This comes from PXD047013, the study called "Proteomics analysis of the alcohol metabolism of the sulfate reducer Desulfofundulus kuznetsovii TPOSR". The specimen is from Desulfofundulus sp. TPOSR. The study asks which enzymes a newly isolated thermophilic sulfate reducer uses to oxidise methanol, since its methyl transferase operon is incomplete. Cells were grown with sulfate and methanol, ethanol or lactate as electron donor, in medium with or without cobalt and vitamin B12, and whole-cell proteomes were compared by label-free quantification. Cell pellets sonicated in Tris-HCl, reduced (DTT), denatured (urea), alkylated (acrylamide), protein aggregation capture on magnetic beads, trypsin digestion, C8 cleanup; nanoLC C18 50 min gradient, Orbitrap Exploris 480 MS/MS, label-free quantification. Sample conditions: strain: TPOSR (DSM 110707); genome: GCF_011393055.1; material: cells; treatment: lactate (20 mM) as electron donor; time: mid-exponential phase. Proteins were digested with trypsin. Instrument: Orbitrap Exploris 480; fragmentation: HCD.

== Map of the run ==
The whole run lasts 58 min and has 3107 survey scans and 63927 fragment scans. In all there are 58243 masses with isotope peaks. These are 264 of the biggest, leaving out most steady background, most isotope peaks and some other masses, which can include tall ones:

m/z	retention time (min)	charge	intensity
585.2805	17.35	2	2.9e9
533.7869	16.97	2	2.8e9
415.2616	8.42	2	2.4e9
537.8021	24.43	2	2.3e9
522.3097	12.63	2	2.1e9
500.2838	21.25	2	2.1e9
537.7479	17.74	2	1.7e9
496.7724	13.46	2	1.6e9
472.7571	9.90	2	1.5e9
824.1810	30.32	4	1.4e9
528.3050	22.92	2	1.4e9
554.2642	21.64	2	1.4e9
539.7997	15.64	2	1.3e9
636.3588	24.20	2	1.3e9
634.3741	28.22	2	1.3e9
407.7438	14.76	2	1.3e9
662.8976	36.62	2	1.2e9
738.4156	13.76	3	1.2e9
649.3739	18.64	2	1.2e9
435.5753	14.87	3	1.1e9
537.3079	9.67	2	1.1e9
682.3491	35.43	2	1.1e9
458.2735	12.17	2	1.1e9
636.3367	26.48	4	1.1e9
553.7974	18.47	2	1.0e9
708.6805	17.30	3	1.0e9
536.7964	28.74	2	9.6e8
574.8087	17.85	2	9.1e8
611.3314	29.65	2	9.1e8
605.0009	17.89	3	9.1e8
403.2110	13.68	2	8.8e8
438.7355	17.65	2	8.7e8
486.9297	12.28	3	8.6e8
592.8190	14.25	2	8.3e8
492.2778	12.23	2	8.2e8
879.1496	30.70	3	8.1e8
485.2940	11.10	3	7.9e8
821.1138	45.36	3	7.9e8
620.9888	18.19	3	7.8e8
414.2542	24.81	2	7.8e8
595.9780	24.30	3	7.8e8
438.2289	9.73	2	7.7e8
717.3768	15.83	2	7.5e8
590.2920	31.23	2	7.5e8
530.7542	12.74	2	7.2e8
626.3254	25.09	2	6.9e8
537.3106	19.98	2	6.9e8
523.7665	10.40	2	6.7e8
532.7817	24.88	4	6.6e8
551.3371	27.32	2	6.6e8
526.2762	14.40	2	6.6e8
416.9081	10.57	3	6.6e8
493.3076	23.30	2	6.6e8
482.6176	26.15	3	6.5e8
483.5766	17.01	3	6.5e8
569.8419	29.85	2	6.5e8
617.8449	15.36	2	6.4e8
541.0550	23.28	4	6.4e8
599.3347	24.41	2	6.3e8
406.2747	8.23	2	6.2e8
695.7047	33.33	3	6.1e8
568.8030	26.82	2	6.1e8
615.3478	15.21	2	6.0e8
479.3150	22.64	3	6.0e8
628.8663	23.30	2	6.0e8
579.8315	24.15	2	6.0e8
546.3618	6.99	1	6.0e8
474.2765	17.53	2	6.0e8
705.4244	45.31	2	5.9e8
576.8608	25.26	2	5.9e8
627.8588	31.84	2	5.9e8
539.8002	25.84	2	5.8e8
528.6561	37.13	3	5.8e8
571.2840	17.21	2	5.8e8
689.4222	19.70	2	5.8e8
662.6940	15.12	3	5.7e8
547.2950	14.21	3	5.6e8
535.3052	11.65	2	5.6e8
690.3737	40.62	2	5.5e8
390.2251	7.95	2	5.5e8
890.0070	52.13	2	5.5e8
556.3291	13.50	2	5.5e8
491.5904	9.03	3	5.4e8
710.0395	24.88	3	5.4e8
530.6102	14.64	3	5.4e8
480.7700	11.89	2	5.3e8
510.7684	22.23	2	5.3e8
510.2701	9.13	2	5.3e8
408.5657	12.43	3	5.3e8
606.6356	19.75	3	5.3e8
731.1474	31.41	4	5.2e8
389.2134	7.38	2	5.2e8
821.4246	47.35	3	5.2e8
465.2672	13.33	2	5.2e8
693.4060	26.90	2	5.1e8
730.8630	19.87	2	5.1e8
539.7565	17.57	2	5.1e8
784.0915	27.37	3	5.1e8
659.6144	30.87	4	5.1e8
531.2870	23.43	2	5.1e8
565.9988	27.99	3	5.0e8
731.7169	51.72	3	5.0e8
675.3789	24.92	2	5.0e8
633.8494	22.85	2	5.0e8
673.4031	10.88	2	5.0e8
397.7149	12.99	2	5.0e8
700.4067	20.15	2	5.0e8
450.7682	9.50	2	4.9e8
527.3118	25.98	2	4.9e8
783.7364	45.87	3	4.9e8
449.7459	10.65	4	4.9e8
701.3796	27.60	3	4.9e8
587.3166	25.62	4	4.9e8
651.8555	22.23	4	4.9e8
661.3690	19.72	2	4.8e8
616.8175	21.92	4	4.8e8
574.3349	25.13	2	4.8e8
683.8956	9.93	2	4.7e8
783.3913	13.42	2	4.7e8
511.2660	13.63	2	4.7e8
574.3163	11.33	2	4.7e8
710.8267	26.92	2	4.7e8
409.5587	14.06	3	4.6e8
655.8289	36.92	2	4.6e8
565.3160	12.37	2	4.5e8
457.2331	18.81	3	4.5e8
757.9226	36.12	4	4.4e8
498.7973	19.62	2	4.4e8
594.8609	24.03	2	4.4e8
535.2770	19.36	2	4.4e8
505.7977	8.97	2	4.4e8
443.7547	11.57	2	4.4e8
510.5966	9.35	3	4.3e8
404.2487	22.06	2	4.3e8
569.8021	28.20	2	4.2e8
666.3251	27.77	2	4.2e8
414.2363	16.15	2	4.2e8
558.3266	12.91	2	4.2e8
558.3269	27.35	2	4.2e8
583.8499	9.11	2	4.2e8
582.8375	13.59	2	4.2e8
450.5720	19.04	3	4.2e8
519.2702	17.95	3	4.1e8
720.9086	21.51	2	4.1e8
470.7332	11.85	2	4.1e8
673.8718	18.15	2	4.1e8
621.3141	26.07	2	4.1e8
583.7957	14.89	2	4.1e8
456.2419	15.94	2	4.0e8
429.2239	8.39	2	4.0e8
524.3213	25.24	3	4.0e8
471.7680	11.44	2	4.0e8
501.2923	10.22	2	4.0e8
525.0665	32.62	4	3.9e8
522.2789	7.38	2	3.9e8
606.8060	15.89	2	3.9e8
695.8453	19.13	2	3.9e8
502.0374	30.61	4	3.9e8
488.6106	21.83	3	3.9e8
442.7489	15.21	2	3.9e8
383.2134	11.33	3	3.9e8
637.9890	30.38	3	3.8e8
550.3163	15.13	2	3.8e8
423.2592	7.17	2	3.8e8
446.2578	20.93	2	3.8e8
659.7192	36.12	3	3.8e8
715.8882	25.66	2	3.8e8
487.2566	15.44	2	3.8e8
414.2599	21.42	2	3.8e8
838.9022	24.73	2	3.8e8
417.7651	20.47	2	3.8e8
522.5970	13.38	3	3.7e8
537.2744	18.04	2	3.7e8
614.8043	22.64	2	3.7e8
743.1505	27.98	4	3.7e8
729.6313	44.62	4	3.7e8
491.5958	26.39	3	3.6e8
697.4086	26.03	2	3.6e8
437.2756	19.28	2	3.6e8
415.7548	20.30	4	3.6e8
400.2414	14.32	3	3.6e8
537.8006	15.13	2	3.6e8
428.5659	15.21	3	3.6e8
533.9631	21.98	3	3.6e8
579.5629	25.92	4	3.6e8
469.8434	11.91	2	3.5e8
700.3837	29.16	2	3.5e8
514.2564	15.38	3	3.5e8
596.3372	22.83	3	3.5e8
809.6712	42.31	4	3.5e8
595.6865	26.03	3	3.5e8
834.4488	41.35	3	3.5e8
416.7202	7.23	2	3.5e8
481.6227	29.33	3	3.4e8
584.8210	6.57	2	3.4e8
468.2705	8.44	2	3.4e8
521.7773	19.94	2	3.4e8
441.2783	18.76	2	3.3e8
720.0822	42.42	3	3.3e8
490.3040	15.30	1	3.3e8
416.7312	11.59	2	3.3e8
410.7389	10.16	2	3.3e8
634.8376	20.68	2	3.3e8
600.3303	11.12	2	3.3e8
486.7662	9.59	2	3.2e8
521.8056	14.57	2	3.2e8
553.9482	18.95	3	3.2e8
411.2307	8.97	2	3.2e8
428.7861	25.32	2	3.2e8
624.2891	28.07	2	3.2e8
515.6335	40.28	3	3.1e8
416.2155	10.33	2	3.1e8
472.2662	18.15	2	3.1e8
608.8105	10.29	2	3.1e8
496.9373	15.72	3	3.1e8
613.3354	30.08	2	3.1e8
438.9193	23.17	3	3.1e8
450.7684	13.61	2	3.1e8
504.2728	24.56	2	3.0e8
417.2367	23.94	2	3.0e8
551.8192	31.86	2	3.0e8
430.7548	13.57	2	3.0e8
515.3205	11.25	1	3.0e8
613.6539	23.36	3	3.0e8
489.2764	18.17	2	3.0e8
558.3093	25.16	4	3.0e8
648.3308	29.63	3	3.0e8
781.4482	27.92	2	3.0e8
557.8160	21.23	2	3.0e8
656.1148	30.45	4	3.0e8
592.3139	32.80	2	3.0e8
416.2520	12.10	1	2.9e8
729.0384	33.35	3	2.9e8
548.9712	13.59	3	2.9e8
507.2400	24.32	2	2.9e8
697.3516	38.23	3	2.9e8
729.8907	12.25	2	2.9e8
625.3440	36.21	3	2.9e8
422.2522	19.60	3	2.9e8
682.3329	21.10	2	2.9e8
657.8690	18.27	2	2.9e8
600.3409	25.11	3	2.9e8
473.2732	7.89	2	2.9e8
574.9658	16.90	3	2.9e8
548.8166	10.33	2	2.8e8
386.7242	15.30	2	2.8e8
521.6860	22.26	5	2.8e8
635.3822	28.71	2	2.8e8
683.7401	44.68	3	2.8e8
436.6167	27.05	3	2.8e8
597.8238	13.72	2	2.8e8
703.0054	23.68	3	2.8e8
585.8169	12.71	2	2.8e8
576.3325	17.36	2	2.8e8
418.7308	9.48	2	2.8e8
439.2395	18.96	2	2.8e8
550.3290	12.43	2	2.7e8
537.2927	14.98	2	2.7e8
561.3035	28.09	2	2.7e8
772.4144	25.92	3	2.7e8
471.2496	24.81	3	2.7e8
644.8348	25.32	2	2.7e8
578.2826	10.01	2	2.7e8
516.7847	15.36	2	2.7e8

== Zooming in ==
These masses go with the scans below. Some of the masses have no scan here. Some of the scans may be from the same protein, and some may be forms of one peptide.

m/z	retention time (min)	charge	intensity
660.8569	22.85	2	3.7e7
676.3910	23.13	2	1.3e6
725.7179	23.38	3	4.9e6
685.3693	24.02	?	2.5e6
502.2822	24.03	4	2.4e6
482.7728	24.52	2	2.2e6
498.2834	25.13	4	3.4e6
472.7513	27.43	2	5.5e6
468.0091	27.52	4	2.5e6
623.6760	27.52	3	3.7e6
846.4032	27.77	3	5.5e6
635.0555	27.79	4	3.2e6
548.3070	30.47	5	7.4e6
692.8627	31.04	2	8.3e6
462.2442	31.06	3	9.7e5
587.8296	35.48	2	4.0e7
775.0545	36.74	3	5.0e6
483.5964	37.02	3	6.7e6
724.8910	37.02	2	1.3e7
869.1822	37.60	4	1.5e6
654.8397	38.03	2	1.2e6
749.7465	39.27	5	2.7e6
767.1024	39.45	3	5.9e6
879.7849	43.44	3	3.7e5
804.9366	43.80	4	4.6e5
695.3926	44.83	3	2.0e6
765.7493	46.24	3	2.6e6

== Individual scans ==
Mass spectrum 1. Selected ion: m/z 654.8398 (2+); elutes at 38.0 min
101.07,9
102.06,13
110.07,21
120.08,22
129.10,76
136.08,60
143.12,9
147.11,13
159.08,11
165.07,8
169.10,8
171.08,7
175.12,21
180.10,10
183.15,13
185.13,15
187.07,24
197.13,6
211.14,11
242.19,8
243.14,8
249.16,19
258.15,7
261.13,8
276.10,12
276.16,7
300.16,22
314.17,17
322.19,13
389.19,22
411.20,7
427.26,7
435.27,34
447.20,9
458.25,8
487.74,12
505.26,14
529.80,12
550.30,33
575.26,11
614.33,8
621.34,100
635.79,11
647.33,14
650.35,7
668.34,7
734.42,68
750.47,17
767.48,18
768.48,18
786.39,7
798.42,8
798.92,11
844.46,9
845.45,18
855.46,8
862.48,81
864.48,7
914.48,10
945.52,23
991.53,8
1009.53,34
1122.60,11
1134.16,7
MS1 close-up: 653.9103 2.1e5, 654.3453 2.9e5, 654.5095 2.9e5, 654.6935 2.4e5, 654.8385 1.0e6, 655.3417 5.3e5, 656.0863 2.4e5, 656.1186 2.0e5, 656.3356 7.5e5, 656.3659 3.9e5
Suggested sequence: GEIM[Oxidation]QIADIFR [99%]
Protein: Acetolactate synthase small subunit (SAMN02745219_01103, A0A1M6E5A2, Desulfofundulus thermosubterraneus)
Peak labels:
- 175.12: y1
- 322.19: y2
- 435.27: y3
- 550.30: y4
- 621.34: y5
- 734.42: y6
- 862.48: y7
- 1009.53: y8
- 505.26: y8^2+
- 1122.60: y9
- 187.07: b2
- 300.16: b3
- 447.20: b4
- 575.26: b5
- 844.46: y7-H2O
- 845.45: y7-NH3
- 945.52: y8-CH4SO
- 159.08: a2
- 185.13: int(IA)
- 243.14: int(EI)
- 261.13: int(IM[Oxidation])
- 276.10: int(M[Oxidation]Q)
- 389.19: int(IM[Oxidation]Q)
- 101.07: immonium Q
- 102.06: immonium E
- 120.08: immonium F

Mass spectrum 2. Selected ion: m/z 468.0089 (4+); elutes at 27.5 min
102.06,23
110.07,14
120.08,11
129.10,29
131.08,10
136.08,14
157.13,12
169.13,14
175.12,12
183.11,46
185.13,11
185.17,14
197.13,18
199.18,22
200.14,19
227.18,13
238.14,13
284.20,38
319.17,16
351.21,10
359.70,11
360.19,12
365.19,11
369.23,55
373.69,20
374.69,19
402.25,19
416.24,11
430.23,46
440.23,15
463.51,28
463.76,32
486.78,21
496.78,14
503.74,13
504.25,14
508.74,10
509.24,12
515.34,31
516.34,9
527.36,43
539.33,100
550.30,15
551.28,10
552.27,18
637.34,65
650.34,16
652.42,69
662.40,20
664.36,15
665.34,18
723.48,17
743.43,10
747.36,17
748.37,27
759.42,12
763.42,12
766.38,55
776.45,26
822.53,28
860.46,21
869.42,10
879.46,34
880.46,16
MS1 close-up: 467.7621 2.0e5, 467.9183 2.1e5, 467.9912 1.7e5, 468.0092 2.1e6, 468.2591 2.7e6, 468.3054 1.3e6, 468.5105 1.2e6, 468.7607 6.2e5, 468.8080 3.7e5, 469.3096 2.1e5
Suggested sequence: QVVGHGWLLLESGKMSK [90%]
Protein: Methionine--tRNA ligase (metG, A0A1M6HVC8, Desulfofundulus thermosubterraneus)
Peak labels:
- 365.19: y3
- 550.30: y5
- 637.34: y6
- 319.17: y6^2+
- 766.38: y7
- 879.46: y8
- 440.23: y8^2+
- 496.78: y9^2+
- 129.10: y1-H2O
- 748.37: y7-H2O
- 374.69: y7-H2O^2+
- 504.25: b5-NH3
- 747.36: b7-NH3
- 373.69: b7-H2O^2+
- 860.46: b8-NH3
- 430.23: b8-H2O^2+
- 486.78: b9-H2O^2+
- 200.14: a2
- 463.51: p-H2O^4+
- 463.76: p-NH3^4+
- 102.06: immonium E
- 110.07: immonium H

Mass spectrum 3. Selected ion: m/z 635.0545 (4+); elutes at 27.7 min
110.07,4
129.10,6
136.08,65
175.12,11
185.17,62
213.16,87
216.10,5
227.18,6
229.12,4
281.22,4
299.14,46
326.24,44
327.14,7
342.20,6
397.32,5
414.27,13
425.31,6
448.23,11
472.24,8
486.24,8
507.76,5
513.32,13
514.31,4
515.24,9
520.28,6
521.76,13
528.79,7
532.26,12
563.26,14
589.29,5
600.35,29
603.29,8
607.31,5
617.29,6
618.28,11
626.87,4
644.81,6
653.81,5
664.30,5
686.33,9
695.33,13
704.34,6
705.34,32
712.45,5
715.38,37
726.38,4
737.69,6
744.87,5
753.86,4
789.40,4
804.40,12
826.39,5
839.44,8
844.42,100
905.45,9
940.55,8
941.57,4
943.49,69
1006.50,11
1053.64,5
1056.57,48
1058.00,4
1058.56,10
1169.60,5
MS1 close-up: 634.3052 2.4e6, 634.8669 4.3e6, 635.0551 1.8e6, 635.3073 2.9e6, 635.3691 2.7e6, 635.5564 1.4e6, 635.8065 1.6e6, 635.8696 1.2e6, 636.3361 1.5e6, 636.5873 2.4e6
Suggested sequence: YYPSDNLHIGHAYTTVAADAMAR [90%]
Protein: Methionine--tRNA ligase (metG, A0A1M6HVC8, Desulfofundulus thermosubterraneus)
Peak labels:
- 175.12: y1
- 448.23: y4
- 563.26: y5
- 705.34: y7
- 804.40: y8
- 905.45: y9
- 1006.50: y10
- 737.69: y21^3+
- 327.14: b2
- 299.14: a2
- 110.07: immonium H
- 136.08: immonium Y

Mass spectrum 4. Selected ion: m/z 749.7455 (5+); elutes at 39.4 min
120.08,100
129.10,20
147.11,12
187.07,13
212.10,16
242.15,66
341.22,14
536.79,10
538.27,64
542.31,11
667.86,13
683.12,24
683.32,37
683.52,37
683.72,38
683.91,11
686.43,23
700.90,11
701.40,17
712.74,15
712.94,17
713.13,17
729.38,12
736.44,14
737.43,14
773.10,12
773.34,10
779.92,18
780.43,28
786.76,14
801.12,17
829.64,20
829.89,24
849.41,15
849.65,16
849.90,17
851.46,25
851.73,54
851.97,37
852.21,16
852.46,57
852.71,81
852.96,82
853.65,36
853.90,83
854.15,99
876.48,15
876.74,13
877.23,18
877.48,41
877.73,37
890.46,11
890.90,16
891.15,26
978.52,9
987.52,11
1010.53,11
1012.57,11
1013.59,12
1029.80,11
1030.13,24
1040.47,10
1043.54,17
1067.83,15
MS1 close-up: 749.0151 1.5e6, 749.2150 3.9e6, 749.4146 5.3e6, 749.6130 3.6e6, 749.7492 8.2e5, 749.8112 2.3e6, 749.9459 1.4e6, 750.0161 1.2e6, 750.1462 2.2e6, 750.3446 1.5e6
Suggested sequence: unidentified

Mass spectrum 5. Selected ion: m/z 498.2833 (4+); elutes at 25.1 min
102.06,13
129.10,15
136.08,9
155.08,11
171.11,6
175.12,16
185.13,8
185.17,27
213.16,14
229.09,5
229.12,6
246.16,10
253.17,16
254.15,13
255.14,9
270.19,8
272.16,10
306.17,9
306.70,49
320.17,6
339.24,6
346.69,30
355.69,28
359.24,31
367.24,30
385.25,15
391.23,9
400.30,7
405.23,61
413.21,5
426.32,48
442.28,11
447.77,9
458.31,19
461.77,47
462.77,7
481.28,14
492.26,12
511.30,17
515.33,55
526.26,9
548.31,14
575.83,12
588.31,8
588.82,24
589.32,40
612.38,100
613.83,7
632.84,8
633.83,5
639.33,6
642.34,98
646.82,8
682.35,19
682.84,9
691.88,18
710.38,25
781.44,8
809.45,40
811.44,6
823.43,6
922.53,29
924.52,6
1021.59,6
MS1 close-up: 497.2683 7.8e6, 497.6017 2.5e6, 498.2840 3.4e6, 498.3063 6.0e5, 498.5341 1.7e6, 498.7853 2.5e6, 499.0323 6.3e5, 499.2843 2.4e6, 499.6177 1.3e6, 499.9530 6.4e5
Suggested sequence: MRHTLAVLVENNPGVLAR [99%]
Protein: Acetolactate synthase small subunit (SAMN02745219_01103, A0A1M6E5A2, Desulfofundulus thermosubterraneus)
Peak labels:
- 175.12: y1
- 246.16: y2
- 359.24: y3
- 458.31: y4
- 515.33: y5
- 612.38: y6
- 306.70: y6^2+
- 526.26: b4
- 320.17: b5^2+
- 710.38: b6
- 355.69: b6^2+
- 809.45: b7
- 405.23: b7^2+
- 922.53: b8
- 461.77: b8^2+
- 511.30: b9^2+
- 575.83: b10^2+
- 632.84: b11^2+
- 346.69: b6-H2O^2+
- 155.08: int(PG)
- 171.11: int(AV)
- 185.13: int(LA)
- 185.17: int(VL-CO)
- 213.16: int(VL)
- 229.09: int(NN)
- 229.12: int(VE)
- 254.15: int(PGV)
- 367.24: int(PGVL)
- 385.25: int(TLAV)
- 102.06: immonium E

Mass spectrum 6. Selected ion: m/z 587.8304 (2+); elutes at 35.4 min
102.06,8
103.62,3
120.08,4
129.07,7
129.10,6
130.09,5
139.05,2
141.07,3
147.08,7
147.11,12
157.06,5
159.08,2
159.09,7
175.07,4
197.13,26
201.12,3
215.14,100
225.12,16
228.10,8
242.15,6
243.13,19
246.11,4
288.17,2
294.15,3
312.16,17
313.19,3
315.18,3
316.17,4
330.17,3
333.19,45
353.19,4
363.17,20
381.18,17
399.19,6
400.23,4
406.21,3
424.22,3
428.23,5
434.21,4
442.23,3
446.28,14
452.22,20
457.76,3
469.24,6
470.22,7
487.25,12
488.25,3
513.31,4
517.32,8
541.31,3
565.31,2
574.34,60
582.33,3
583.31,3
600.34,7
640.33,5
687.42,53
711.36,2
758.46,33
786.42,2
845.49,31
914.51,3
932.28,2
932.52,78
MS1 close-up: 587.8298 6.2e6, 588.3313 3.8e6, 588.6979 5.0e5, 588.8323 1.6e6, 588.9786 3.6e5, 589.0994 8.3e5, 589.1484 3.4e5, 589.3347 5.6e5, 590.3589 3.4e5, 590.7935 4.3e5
Suggested sequence: ELSSALGAIWK [99%]
Protein: Methionine--tRNA ligase (metG, A0A1M6HVC8, Desulfofundulus thermosubterraneus)
Peak labels:
- 147.11: y1
- 333.19: y2
- 446.28: y3
- 517.32: y4
- 574.34: y5
- 687.42: y6
- 758.46: y7
- 845.49: y8
- 932.52: y9
- 243.13: b2
- 330.17: b3
- 129.10: y1-H2O
- 130.09: y1-NH3
- 315.18: y2-H2O
- 316.17: y2-NH3
- 914.51: y9-H2O
- 457.76: y9-H2O^2+
- 225.12: b2-H2O
- 312.16: b3-H2O
- 399.19: b4-H2O
- 470.22: b5-H2O
- 583.31: b6-H2O
- 640.33: b7-H2O
- 102.06: a1
- 215.14: a2
- 129.07: int(GA)
- 141.07: int(SA-H2O)
- 147.08: int(SS-CO)
- 157.06: int(SS-H2O)
- 159.08: int(SA)
- 175.07: int(SS)
- 201.12: int(LS)
- 228.10: int(SSA-H2O)
- 242.15: int(ALG)
- 246.11: int(SSA)
- 313.19: int(ALGA)
- 428.23: int(GAIW)
- 159.09: immonium W

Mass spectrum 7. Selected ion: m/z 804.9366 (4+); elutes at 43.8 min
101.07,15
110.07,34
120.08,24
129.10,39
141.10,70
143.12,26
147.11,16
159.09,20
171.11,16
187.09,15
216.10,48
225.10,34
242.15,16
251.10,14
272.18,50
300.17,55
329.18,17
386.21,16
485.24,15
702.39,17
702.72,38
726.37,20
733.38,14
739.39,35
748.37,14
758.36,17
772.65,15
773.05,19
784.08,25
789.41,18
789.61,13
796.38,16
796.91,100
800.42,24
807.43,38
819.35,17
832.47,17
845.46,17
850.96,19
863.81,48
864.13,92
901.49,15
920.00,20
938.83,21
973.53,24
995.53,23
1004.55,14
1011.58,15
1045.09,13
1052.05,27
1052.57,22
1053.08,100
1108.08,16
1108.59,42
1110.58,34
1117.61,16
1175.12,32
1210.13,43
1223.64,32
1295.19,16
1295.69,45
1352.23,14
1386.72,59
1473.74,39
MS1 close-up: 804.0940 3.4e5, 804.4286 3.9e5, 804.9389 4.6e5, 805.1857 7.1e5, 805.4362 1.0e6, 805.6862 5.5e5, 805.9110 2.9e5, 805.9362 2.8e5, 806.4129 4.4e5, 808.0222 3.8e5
Suggested sequence: IWSQLGIADQPGLHTWESLSWGRLPAGIK [90%]
Protein: Methionine--tRNA ligase (metG, A0A1M6HVC8, Desulfofundulus thermosubterraneus)
Peak labels:
- 147.11: y1
- 800.42: y14^2+
- 850.96: y15^2+
- 1004.55: y18^2+
- 1053.08: y19^2+
- 702.39: y19^3+
- 1210.13: y22^2+
- 1295.19: y24^2+
- 901.49: y25^3+
- 300.17: b2
- 129.10: y1-H2O
- 995.53: y18-H2O^2+
- 1108.08: y20-H2O^2+
- 1108.59: y20-NH3^2+
- 272.18: a2
- 242.15: int(GIA)
- 329.18: int(SQL)
- 386.21: int(SQLG)
- 101.07: immonium Q
- 110.07: immonium H
- 159.09: immonium W
- 702.72: y19^3+ isotope
- 1295.69: y24^2+ isotope
Likely interfering peptide: HSYLDYAMSVIVGR, charge 2, m/z 805.91; its peaks: b2 225.10, y8 832.47, y11 1223.64, y12 1386.72, y13 1473.74

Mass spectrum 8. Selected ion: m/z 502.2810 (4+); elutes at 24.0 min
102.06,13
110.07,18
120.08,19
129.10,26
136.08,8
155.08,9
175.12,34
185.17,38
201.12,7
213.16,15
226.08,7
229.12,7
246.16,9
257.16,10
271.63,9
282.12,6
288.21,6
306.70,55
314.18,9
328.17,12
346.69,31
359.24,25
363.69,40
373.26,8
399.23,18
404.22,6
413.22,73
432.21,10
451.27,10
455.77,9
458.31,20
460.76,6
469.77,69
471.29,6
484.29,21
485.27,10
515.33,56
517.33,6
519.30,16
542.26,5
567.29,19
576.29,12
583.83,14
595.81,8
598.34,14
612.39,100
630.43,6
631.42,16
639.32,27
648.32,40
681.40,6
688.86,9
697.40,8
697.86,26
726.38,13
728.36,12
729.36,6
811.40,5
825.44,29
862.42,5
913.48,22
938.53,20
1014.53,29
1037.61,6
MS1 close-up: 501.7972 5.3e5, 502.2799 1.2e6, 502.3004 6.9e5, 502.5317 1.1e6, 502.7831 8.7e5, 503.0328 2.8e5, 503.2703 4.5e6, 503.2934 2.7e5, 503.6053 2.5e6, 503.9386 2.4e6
Against scan 5, the neutral mass is about 15.99 Da heavier. Recurring here: that scan's y1, y2, y3, y4, y5, y6 and y6^2+. Moved by the same mass, divided by the ion's charge: that scan's b4 to 542.26, b5^2+ to 328.17, b6 to 726.38, b6^2+ to 363.69, b7 to 825.44.
Suggested sequence: M[Oxidation]RHTLAVLVENNPGVLAR [99%]
Protein: Acetolactate synthase small subunit (SAMN02745219_01103, A0A1M6E5A2, Desulfofundulus thermosubterraneus)
Peak labels:
- 175.12: y1
- 246.16: y2
- 359.24: y3
- 458.31: y4
- 515.33: y5
- 612.39: y6
- 306.70: y6^2+
- 542.26: b4
- 271.63: b4^2+
- 328.17: b5^2+
- 726.38: b6
- 363.69: b6^2+
- 825.44: b7
- 413.22: b7^2+
- 938.53: b8
- 469.77: b8^2+
- 1037.61: b9
- 519.30: b9^2+
- 583.83: b10^2+
- 697.86: b12^2+
- 404.22: b7-H2O^2+
- 460.76: b8-H2O^2+
- 688.86: b12-H2O^2+
- 155.08: int(PG)
- 102.06: immonium E
- 110.07: immonium H
Likely interfering peptide: LVSGHTSEVFYIR, charge 3, m/z 503.27; its peaks: b2 213.16, y2 288.21, y3 451.27, y4 598.34, y5 697.40, b8 811.40, y7 913.48, y8 1014.53

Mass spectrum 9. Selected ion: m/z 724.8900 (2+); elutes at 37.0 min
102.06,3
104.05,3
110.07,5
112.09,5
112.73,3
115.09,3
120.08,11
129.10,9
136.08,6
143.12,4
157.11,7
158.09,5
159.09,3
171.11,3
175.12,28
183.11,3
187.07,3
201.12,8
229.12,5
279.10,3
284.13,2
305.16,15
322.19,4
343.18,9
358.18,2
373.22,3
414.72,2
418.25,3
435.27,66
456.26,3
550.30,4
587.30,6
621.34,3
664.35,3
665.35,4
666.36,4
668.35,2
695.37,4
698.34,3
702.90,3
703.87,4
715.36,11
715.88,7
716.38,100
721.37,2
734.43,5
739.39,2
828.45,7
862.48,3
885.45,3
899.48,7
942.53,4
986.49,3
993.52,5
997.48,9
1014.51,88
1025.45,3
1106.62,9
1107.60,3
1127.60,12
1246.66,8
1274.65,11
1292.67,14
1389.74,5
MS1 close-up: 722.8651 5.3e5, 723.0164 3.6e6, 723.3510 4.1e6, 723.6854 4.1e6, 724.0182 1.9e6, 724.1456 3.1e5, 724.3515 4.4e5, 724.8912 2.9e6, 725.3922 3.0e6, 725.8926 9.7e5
Relative to scan 1, the neutral mass is about 140.10 Da heavier. Shared peaks include that scan's y1, y2, y3, y4, y5, y6 and y7. Shifted by that mass: scan 1's b4 to 587.30 (b5 here), b5 to 715.36 (b6 here).
Suggested sequence: RGEIMQIADIFR [99%]
Protein: Acetolactate synthase small subunit (SAMN02745219_01103, A0A1M6E5A2, Desulfofundulus thermosubterraneus)
Peak labels:
- 175.12: y1
- 322.19: y2
- 435.27: y3
- 550.30: y4
- 621.34: y5
- 734.43: y6
- 862.48: y7
- 993.52: y8
- 1106.62: y9
- 1292.67: y11
- 343.18: b3
- 456.26: b4
- 587.30: b5
- 715.36: b6
- 358.18: b6^2+
- 828.45: b7
- 414.72: b7^2+
- 899.48: b8
- 1014.51: b9
- 1127.60: b10
- 1274.65: b11
- 157.11: y1-H2O
- 158.09: y1-NH3
- 305.16: y2-NH3
- 418.25: y3-NH3
- 698.34: b6-NH3
- 997.48: b9-NH3
- 1246.66: a11
- 715.88: p-H2O^2+
- 716.38: p-NH3^2+
- 187.07: int(GE)
- 201.12: int(DI-CO)
- 229.12: int(DI)
- 102.06: immonium E
- 104.05: immonium M
- 112.09: immonium R-NH3
- 120.08: immonium F

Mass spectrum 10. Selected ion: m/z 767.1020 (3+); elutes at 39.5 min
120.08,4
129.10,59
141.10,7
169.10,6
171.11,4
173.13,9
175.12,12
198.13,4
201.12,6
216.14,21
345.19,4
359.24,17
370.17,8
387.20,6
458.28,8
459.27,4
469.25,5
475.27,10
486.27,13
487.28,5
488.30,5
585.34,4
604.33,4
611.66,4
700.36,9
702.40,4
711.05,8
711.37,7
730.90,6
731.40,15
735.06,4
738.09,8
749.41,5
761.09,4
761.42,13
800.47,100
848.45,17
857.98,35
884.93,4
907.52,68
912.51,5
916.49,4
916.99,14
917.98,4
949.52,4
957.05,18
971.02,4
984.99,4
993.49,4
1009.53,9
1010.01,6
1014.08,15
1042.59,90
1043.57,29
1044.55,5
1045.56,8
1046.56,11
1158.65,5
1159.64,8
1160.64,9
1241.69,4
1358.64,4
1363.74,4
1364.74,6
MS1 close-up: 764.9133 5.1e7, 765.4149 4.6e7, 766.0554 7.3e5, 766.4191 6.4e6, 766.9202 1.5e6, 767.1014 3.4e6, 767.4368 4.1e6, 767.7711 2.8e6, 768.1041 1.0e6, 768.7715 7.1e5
Suggested sequence: no peptide assigned

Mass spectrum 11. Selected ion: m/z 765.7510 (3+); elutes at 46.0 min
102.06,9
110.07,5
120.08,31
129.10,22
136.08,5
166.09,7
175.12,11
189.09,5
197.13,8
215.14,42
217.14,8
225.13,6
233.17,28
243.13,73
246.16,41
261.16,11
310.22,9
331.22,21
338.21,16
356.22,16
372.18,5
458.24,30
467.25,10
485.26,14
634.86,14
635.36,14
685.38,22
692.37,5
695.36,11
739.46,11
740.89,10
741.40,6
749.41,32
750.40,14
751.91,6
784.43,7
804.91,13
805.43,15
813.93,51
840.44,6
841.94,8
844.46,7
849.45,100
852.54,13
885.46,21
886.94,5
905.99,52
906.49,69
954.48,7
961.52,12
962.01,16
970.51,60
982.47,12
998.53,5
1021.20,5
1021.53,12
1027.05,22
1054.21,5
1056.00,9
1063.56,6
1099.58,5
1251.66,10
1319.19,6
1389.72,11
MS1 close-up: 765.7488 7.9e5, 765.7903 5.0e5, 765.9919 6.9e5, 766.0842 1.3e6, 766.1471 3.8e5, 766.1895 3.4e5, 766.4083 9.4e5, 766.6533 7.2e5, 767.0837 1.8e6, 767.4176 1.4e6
Suggested sequence: ELIELAEQTPAAVEELIDRR [99%]
Protein: Methionine--tRNA ligase (metG, A0A1M6HVC8, Desulfofundulus thermosubterraneus)
Peak labels:
- 175.12: y1
- 331.22: y2
- 634.86: y11^2+
- 685.38: y12^2+
- 749.41: y13^2+
- 813.93: y14^2+
- 849.45: y15^2+
- 905.99: y16^2+
- 970.51: y17^2+
- 1027.05: y18^2+
- 243.13: b2
- 356.22: b3
- 485.26: b4
- 784.43: y6-NH3
- 740.89: y13-NH3^2+
- 840.44: y15-H2O^2+
- 962.01: y17-NH3^2+
- 225.13: b2-H2O
- 338.21: b3-H2O
- 467.25: b4-H2O
- 102.06: a1
- 215.14: a2
- 372.18: int(EEL)
- 635.36: y11^2+ isotope
- 906.49: y16^2+ isotope

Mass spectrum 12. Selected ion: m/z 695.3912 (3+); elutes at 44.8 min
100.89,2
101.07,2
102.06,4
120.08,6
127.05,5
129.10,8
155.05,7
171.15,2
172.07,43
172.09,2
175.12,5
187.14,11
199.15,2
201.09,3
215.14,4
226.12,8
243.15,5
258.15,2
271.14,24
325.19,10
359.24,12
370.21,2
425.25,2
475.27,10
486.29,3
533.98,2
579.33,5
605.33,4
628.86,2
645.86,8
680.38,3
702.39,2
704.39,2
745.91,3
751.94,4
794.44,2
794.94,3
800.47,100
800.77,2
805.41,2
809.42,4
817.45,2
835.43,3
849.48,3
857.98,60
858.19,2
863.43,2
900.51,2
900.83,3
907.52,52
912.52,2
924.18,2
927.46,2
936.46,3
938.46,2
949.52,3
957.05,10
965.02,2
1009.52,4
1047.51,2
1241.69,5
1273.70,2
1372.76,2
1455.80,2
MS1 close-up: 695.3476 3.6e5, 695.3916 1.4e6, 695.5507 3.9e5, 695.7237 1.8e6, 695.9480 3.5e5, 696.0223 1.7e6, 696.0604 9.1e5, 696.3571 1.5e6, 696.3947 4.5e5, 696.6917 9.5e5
Suggested sequence: unknown

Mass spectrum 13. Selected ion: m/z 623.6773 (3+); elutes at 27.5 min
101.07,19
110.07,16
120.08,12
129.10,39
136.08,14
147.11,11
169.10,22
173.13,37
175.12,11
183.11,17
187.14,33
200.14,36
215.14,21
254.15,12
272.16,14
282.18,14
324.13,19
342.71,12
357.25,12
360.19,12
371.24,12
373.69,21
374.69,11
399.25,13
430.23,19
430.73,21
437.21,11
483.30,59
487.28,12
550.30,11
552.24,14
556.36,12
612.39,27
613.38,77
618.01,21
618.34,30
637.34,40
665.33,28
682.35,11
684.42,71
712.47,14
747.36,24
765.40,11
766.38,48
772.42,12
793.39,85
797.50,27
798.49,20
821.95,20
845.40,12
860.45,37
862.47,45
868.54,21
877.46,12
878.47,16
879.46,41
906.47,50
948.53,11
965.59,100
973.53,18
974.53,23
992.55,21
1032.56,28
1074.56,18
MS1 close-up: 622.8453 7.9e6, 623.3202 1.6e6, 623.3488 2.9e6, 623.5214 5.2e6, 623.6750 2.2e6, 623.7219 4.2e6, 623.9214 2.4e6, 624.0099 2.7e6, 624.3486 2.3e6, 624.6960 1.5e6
The same neutral mass as scan 2, at another charge and at about the same time. Recurring here: scan 2's y5, y6, y7 and y8.
Suggested sequence: QVVGHGWLLLESGKMSK [90%]
Protein: Methionine--tRNA ligase (metG, A0A1M6HVC8, Desulfofundulus thermosubterraneus)
Peak labels:
- 147.11: y1
- 550.30: y5
- 637.34: y6
- 766.38: y7
- 879.46: y8
- 992.55: y9
- 877.46: b8
- 129.10: y1-H2O
- 374.69: y7-H2O^2+
- 974.53: y9-H2O
- 862.47: y16-NH3^2+
- 747.36: b7-NH3
- 373.69: b7-H2O^2+
- 860.45: b8-NH3
- 430.23: b8-H2O^2+
- 973.53: b9-NH3
- 101.07: a1
- 200.14: a2
- 618.01: p-NH3^3+
- 110.07: immonium H
- 618.34: p-NH3^3+ isotope

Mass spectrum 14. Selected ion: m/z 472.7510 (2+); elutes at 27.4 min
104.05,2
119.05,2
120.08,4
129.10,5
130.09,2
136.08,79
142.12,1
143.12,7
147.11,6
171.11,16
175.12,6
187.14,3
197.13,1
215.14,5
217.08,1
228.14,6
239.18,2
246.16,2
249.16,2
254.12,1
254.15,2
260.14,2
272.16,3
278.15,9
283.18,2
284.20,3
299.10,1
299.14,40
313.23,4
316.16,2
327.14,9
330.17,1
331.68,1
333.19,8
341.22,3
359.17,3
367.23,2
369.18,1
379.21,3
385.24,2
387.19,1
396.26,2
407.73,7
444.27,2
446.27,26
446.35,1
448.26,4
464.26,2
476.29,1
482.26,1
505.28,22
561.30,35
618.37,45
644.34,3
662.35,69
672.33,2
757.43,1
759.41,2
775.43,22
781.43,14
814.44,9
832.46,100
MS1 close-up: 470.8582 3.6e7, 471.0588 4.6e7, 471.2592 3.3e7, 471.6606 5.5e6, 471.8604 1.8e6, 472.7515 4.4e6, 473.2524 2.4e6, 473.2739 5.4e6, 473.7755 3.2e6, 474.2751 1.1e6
Suggested sequence: YYIGGLMK [99%]
Protein: Glutamine synthetase (SAMN02745219_02634, A0A1M6JKH3, Desulfofundulus thermosubterraneus)
Peak labels:
- 147.11: y1
- 278.15: y2
- 448.26: y4
- 505.28: y5
- 618.37: y6
- 781.43: y7
- 327.14: b2
- 129.10: y1-H2O
- 130.09: y1-NH3
- 260.14: y2-H2O
- 299.14: a2
- 228.14: int(IGG)
- 341.22: int(IGGL)
- 359.17: int(GGLM)
- 104.05: immonium M
- 136.08: immonium Y

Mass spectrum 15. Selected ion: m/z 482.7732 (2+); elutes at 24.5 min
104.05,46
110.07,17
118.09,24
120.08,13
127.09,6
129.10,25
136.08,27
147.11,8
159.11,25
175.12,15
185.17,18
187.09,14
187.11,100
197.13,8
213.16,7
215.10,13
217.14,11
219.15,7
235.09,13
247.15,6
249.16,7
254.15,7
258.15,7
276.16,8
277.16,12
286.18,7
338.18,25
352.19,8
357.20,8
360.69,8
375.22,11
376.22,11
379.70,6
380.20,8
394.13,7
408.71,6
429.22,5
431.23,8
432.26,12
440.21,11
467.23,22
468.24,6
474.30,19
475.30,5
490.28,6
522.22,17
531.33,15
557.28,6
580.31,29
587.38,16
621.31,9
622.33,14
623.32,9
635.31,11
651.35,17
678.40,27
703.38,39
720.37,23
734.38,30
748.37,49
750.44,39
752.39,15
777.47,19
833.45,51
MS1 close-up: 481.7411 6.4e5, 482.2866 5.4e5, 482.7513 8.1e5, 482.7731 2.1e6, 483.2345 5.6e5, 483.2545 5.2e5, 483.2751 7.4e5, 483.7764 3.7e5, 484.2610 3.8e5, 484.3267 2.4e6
Suggested sequence: DVYLVVEK [99%]
Protein: Uncharacterized protein (SAMN02745219_02674, A0A1M6JQX4, Desulfofundulus thermosubterraneus)
Peak labels:
- 147.11: y1
- 276.16: y2
- 375.22: y3
- 474.30: y4
- 587.38: y5
- 750.44: y6
- 215.10: b2
- 129.10: y1-H2O
- 258.15: y2-H2O
- 187.11: a2
- 376.22: int(VYL)
- 475.30: int(VYLV)
- 136.08: immonium Y

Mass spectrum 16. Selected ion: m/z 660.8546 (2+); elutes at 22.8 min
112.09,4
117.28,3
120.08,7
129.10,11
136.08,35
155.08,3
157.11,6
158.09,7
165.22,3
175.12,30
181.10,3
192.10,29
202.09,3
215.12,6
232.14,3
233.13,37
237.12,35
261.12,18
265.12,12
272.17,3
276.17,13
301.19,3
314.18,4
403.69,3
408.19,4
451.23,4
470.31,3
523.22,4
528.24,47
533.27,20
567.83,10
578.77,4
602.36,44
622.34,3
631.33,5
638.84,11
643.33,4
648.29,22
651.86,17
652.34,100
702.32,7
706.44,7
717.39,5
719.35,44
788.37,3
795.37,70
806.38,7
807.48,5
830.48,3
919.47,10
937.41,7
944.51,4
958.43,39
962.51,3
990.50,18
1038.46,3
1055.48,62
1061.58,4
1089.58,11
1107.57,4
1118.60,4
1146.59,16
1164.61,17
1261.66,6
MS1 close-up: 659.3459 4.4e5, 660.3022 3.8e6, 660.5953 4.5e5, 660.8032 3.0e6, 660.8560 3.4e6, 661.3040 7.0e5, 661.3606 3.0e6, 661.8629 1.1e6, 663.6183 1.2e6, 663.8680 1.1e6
Suggested sequence: RGYNIDSLAVGR [99%]
Protein: Acetolactate synthase small subunit (SAMN02745219_01103, A0A1M6E5A2, Desulfofundulus thermosubterraneus)
Peak labels:
- 175.12: y1
- 232.14: y2
- 602.36: y6
- 717.39: y7
- 830.48: y8
- 1107.57: y10
- 1164.61: y11
- 719.35: b6
- 806.38: b7
- 403.69: b7^2+
- 919.47: b8
- 990.50: b9
- 1089.58: b10
- 1146.59: b11
- 157.11: y1-H2O
- 158.09: y1-NH3
- 215.12: y2-NH3
- 314.18: y3-NH3
- 702.32: b6-NH3
- 788.37: b7-H2O
- 451.23: b8-H2O^2+
- 962.51: a9
- 1061.58: a10
- 1118.60: a11
- 651.86: p-H2O^2+
- 652.34: p-NH3^2+
- 112.09: immonium R-NH3
- 136.08: immonium Y

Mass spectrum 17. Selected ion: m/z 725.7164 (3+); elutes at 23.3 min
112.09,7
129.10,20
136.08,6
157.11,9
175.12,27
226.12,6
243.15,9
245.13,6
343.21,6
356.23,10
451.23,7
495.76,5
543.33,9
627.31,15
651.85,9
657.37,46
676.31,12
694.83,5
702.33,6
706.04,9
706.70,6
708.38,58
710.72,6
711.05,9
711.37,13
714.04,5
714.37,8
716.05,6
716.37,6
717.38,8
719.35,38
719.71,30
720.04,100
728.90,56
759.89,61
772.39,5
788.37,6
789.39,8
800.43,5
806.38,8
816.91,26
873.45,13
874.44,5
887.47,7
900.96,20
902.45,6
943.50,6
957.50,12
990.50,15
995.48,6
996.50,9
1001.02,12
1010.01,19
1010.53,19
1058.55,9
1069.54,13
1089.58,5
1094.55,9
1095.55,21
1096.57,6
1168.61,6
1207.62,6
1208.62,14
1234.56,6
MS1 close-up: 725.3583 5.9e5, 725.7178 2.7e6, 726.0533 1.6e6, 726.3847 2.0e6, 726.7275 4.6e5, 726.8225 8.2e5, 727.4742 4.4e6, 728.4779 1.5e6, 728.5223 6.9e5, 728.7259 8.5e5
Relative to scan 16, this peptide measures about 854.43 Da heavier. Recurring here: scan 16's b6, b7, b9, b10 and y1.
Suggested sequence: RGYNIDSLAVGRTDNPAISR [99%]
Protein: Acetolactate synthase small subunit (SAMN02745219_01103, A0A1M6E5A2, Desulfofundulus thermosubterraneus)
Peak labels:
- 175.12: y1
- 543.33: y5
- 657.37: y6
- 772.39: y7
- 873.45: y8
- 728.90: y14^2+
- 1010.01: y19^2+
- 719.35: b6
- 806.38: b7
- 990.50: b9
- 495.76: b9^2+
- 1089.58: b10
- 651.85: b12^2+
- 759.89: b14^2+
- 816.91: b15^2+
- 900.96: b17^2+
- 957.50: b18^2+
- 1001.02: b19^2+
- 157.11: y1-H2O
- 245.13: y2-NH3
- 1069.54: y10-NH3
- 1168.61: y11-NH3
- 702.33: b6-NH3
- 788.37: b7-H2O
- 902.45: b8-NH3
- 451.23: b8-H2O^2+
- 719.71: p-H2O^3+
- 720.04: p-NH3^3+
- 112.09: immonium R-NH3
- 136.08: immonium Y

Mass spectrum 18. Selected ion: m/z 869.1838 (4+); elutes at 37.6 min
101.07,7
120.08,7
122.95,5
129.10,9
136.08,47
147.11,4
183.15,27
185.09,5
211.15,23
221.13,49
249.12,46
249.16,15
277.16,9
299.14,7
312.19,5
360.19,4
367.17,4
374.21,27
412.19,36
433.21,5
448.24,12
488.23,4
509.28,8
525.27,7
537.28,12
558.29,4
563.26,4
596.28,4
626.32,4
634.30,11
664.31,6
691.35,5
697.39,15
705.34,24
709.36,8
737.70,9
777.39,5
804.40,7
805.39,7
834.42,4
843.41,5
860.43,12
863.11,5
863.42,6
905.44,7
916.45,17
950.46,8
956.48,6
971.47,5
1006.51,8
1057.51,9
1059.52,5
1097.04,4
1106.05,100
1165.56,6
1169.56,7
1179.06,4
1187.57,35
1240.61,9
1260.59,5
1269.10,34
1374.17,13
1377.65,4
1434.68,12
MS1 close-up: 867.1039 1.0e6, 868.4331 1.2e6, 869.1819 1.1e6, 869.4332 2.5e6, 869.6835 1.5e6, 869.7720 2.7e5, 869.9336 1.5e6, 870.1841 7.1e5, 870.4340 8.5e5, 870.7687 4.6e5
Against scan 3, this peptide measures about 936.52 Da heavier. Recurring here: that scan's y4, y5, y7, y8, y9, y10 and y21^3+.
Suggested sequence: TFYITTPIYYPSDNLHIGHAYTTVAADAMAR [99%]
Protein: Methionine--tRNA ligase (metG, A0A1M6HVC8, Desulfofundulus thermosubterraneus)
Peak labels:
- 448.24: y4
- 563.26: y5
- 634.30: y6
- 705.34: y7
- 804.40: y8
- 905.44: y9
- 1006.51: y10
- 1169.56: y11
- 1240.61: y12
- 1377.65: y13
- 1434.68: y14
- 956.48: y18^2+
- 1057.51: y20^2+
- 1106.05: y21^2+
- 737.70: y21^3+
- 1187.57: y22^2+
- 1269.10: y23^2+
- 1374.17: y25^2+
- 916.45: y25^3+
- 249.12: b2
- 412.19: b3
- 525.27: b4
- 626.32: b5
- 1097.04: y21-H2O^2+
- 1179.06: y22-NH3^2+
- 1260.59: y23-NH3^2+
- 709.36: b6-H2O
- 221.13: a2
- 183.15: int(PI-CO)
- 185.09: int(PS)
- 211.15: int(PI)
- 249.16: int(YI-CO)
- 277.16: int(YI)
- 312.19: int(TPI)
- 374.21: int(PIY)
- 537.28: int(PIYY)
- 664.31: int(PSDNLH)
- 120.08: immonium F
- 136.08: immonium Y

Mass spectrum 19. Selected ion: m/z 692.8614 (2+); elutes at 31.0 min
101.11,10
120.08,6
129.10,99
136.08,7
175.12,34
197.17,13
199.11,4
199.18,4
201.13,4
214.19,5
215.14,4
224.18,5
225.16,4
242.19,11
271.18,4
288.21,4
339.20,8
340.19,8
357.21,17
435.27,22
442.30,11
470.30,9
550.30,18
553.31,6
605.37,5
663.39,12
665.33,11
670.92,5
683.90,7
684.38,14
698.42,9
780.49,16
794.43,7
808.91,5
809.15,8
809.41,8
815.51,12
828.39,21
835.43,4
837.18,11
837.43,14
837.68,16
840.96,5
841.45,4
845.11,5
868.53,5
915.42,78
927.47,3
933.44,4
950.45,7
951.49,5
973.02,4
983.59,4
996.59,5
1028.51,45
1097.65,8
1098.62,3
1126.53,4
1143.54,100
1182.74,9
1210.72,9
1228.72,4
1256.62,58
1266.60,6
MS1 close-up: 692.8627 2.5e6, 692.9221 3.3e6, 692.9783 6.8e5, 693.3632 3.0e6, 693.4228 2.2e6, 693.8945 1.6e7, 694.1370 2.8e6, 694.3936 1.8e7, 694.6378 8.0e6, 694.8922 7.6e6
Suggested sequence: KLDISYDDFIR [99%]
Protein: Methionine--tRNA ligase (metG, A0A1M6HVC8, Desulfofundulus thermosubterraneus)
Peak labels:
- 175.12: y1
- 288.21: y2
- 435.27: y3
- 550.30: y4
- 665.33: y5
- 828.39: y6
- 915.42: y7
- 1028.51: y8
- 1143.54: y9
- 1256.62: y10
- 242.19: b2
- 357.21: b3
- 470.30: b4
- 835.43: b7
- 950.45: b8
- 271.18: y2-NH3
- 224.18: b2-H2O
- 225.16: b2-NH3
- 339.20: b3-H2O
- 340.19: b3-NH3
- 101.11: a1
- 214.19: a2
- 442.30: a4
- 201.13: int(IS)
- 120.08: immonium F
- 136.08: immonium Y

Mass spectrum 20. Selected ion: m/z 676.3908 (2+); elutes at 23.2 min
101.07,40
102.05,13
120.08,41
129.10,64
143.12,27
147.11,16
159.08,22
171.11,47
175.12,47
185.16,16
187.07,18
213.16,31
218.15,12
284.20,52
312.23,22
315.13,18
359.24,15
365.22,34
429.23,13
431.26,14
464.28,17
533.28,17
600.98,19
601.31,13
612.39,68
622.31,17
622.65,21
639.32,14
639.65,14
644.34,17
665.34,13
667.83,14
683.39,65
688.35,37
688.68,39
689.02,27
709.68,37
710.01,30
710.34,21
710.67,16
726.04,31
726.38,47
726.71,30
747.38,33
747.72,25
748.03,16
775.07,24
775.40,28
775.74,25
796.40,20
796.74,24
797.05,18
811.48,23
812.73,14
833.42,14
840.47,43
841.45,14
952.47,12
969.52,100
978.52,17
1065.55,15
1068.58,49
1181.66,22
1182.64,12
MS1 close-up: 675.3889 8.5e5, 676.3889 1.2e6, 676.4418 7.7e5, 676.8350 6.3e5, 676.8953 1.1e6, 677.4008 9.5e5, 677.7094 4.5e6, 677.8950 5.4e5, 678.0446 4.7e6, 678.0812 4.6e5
Against scan 5, the neutral mass is about 638.34 Da lighter. The peaks in common include scan 5's y1, y3 and y6. Moved by the same mass: scan 5's b7 to 171.11 (b2 here), b8 to 284.20 (b3 here).
Suggested sequence: AVLVENNPGVLAR [99%]
Protein: Acetolactate synthase small subunit (SAMN02745219_01103, A0A1M6E5A2, Desulfofundulus thermosubterraneus)
Peak labels:
- 175.12: y1
- 359.24: y3
- 612.39: y6
- 840.47: y8
- 969.52: y9
- 1068.58: y10
- 1181.66: y11
- 171.11: b2
- 284.20: b3
- 143.12: a2
- 312.23: int(VLV)
- 102.05: immonium E

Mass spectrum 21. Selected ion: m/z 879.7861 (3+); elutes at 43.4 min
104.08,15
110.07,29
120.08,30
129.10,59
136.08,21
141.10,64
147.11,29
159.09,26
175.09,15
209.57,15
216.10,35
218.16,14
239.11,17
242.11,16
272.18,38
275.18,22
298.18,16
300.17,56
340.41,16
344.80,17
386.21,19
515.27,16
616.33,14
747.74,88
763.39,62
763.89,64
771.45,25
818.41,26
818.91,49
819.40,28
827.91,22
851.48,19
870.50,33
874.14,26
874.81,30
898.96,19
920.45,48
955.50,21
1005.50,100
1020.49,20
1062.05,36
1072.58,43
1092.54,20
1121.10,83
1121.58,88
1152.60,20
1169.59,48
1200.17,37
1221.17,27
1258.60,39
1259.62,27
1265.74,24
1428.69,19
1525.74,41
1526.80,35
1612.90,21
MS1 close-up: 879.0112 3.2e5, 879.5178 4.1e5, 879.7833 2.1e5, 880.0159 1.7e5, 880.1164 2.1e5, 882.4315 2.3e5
Relative to scan 7, this peptide measures about 579.38 Da lighter. Shared peaks include that scan's b2. Shifted by that mass, divided by the ion's charge: scan 7's y19^2+ to 763.39 (y13^2+ here), y22^2+ to 920.45 (y16^2+ here), y24^2+ to 1005.50 (y18^2+ here).
Suggested sequence: IWSQLGIADQPGLHTWESLSWGR [90%]
Protein: Methionine--tRNA ligase (metG, A0A1M6HVC8, Desulfofundulus thermosubterraneus)
Peak labels:
- 1020.49: y8
- 1258.60: y10
- 1428.69: y12
- 1525.74: y13
- 763.39: y13^2+
- 920.45: y16^2+
- 1005.50: y18^2+
- 1062.05: y19^2+
- 1169.59: y21^2+
- 300.17: b2
- 515.27: b4
- 818.41: y14-H2O^2+
- 818.91: y14-NH3^2+
- 851.48: b8-H2O
- 272.18: a2
- 110.07: immonium H
- 159.09: immonium W
- 763.89: y13^2+ isotope

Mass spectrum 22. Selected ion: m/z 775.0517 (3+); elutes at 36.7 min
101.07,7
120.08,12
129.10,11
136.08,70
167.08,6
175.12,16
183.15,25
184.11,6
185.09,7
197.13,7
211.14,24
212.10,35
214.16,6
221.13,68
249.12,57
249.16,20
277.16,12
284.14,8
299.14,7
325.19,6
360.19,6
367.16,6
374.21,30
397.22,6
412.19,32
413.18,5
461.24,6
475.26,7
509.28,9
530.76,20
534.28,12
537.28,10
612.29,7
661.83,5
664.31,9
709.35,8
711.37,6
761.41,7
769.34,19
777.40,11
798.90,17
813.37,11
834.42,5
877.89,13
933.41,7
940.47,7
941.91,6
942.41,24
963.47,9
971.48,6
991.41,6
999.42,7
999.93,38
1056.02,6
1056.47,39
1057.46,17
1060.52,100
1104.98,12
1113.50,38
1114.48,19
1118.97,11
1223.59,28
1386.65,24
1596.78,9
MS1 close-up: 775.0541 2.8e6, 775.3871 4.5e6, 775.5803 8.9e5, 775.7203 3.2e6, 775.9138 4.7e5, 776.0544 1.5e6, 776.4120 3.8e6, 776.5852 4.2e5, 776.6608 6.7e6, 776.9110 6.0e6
Relative to scan 18, this peptide measures about 1150.57 Da lighter. The peaks in common include scan 18's b2 and b3. Shifted by that mass, divided by the ion's charge: that scan's y21^2+ to 530.76 (y10^2+ here), y22^2+ to 612.29 (y11^2+ here), y25^2+ to 798.90 (y14^2+ here).
Suggested sequence: TFYITTPIYYPSDNLHIGHA [99%]
Protein: Methionine--tRNA ligase (metG, A0A1M6HVC8, Desulfofundulus thermosubterraneus)
Peak labels:
- 284.14: y3
- 397.22: y4
- 534.28: y5
- 761.41: y7
- 963.47: y9
- 1060.52: y10
- 530.76: y10^2+
- 1223.59: y11
- 612.29: y11^2+
- 1386.65: y12
- 1596.78: y14
- 798.90: y14^2+
- 249.12: b2
- 412.19: b3
- 709.35: b6-H2O
- 221.13: a2
- 167.08: int(PS-H2O)
- 183.15: int(PI-CO)
- 185.09: int(PS)
- 211.14: int(PI)
- 249.16: int(YI-CO)
- 277.16: int(YI)
- 374.21: int(PIY)
- 475.26: int(TPIY)
- 537.28: int(PIYY)
- 664.31: int(PSDNLH)
- 120.08: immonium F
- 136.08: immonium Y

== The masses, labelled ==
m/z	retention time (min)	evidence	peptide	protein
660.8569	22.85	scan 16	RGYNIDSLAVGR	Acetolactate synthase small subunit (A0A1M6E5A2)
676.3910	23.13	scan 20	AVLVENNPGVLAR	Acetolactate synthase small subunit (A0A1M6E5A2)
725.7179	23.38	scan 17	RGYNIDSLAVGRTDNPAISR	Acetolactate synthase small subunit (A0A1M6E5A2)
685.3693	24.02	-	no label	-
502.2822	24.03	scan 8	M[Oxidation]RHTLAVLVENNPGVLAR	Acetolactate synthase small subunit (A0A1M6E5A2)
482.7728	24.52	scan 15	DVYLVVEK	Uncharacterized protein (A0A1M6JQX4)
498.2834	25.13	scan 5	MRHTLAVLVENNPGVLAR	Acetolactate synthase small subunit (A0A1M6E5A2)
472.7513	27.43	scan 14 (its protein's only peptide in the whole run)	YYIGGLMK	Glutamine synthetase (A0A1M6JKH3) (rests on one peptide)
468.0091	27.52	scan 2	QVVGHGWLLLESGKMSK	metG
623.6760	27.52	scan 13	QVVGHGWLLLESGKMSK	metG
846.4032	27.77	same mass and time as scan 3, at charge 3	YYPSDNLHIGHAYTTVAADAMAR	metG
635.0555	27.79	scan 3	YYPSDNLHIGHAYTTVAADAMAR	metG
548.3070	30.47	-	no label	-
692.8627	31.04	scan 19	KLDISYDDFIR	metG
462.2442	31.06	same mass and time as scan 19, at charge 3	KLDISYDDFIR	metG
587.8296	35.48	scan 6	ELSSALGAIWK	metG
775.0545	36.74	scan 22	TFYITTPIYYPSDNLHIGHA	metG
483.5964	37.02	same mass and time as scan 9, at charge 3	RGEIMQIADIFR	Acetolactate synthase small subunit (A0A1M6E5A2)
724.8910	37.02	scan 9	RGEIMQIADIFR	Acetolactate synthase small subunit (A0A1M6E5A2)
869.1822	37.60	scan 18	TFYITTPIYYPSDNLHIGHAYTTVAADAMAR	metG
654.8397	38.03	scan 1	GEIM[Oxidation]QIADIFR	Acetolactate synthase small subunit (A0A1M6E5A2)
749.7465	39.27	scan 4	no label	-
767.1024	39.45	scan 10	no label	-
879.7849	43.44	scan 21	IWSQLGIADQPGLHTWESLSWGR	metG
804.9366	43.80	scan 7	IWSQLGIADQPGLHTWESLSWGRLPAGIK	metG
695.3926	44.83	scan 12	no label	-
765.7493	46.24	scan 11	ELIELAEQTPAAVEELIDRR	metG

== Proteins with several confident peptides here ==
- Scans 1, 5, 8, 9, 16, 17 and 20: 6 peptides of Acetolactate synthase small subunit (SAMN02745219_01103, A0A1M6E5A2, Desulfofundulus thermosubterraneus). These scans cover residues 1-18, 26-45 and 98-109 of its 172 residues.
- Scans 2, 3, 6, 7, 11, 13, 18, 19, 21 and 22: 9 peptides of Methionine--tRNA ligase (metG, A0A1M6HVC8, Desulfofundulus thermosubterraneus). These scans cover residues 4-34, 84-94, 283-299, 383-413 and 469-497 of its 517 residues.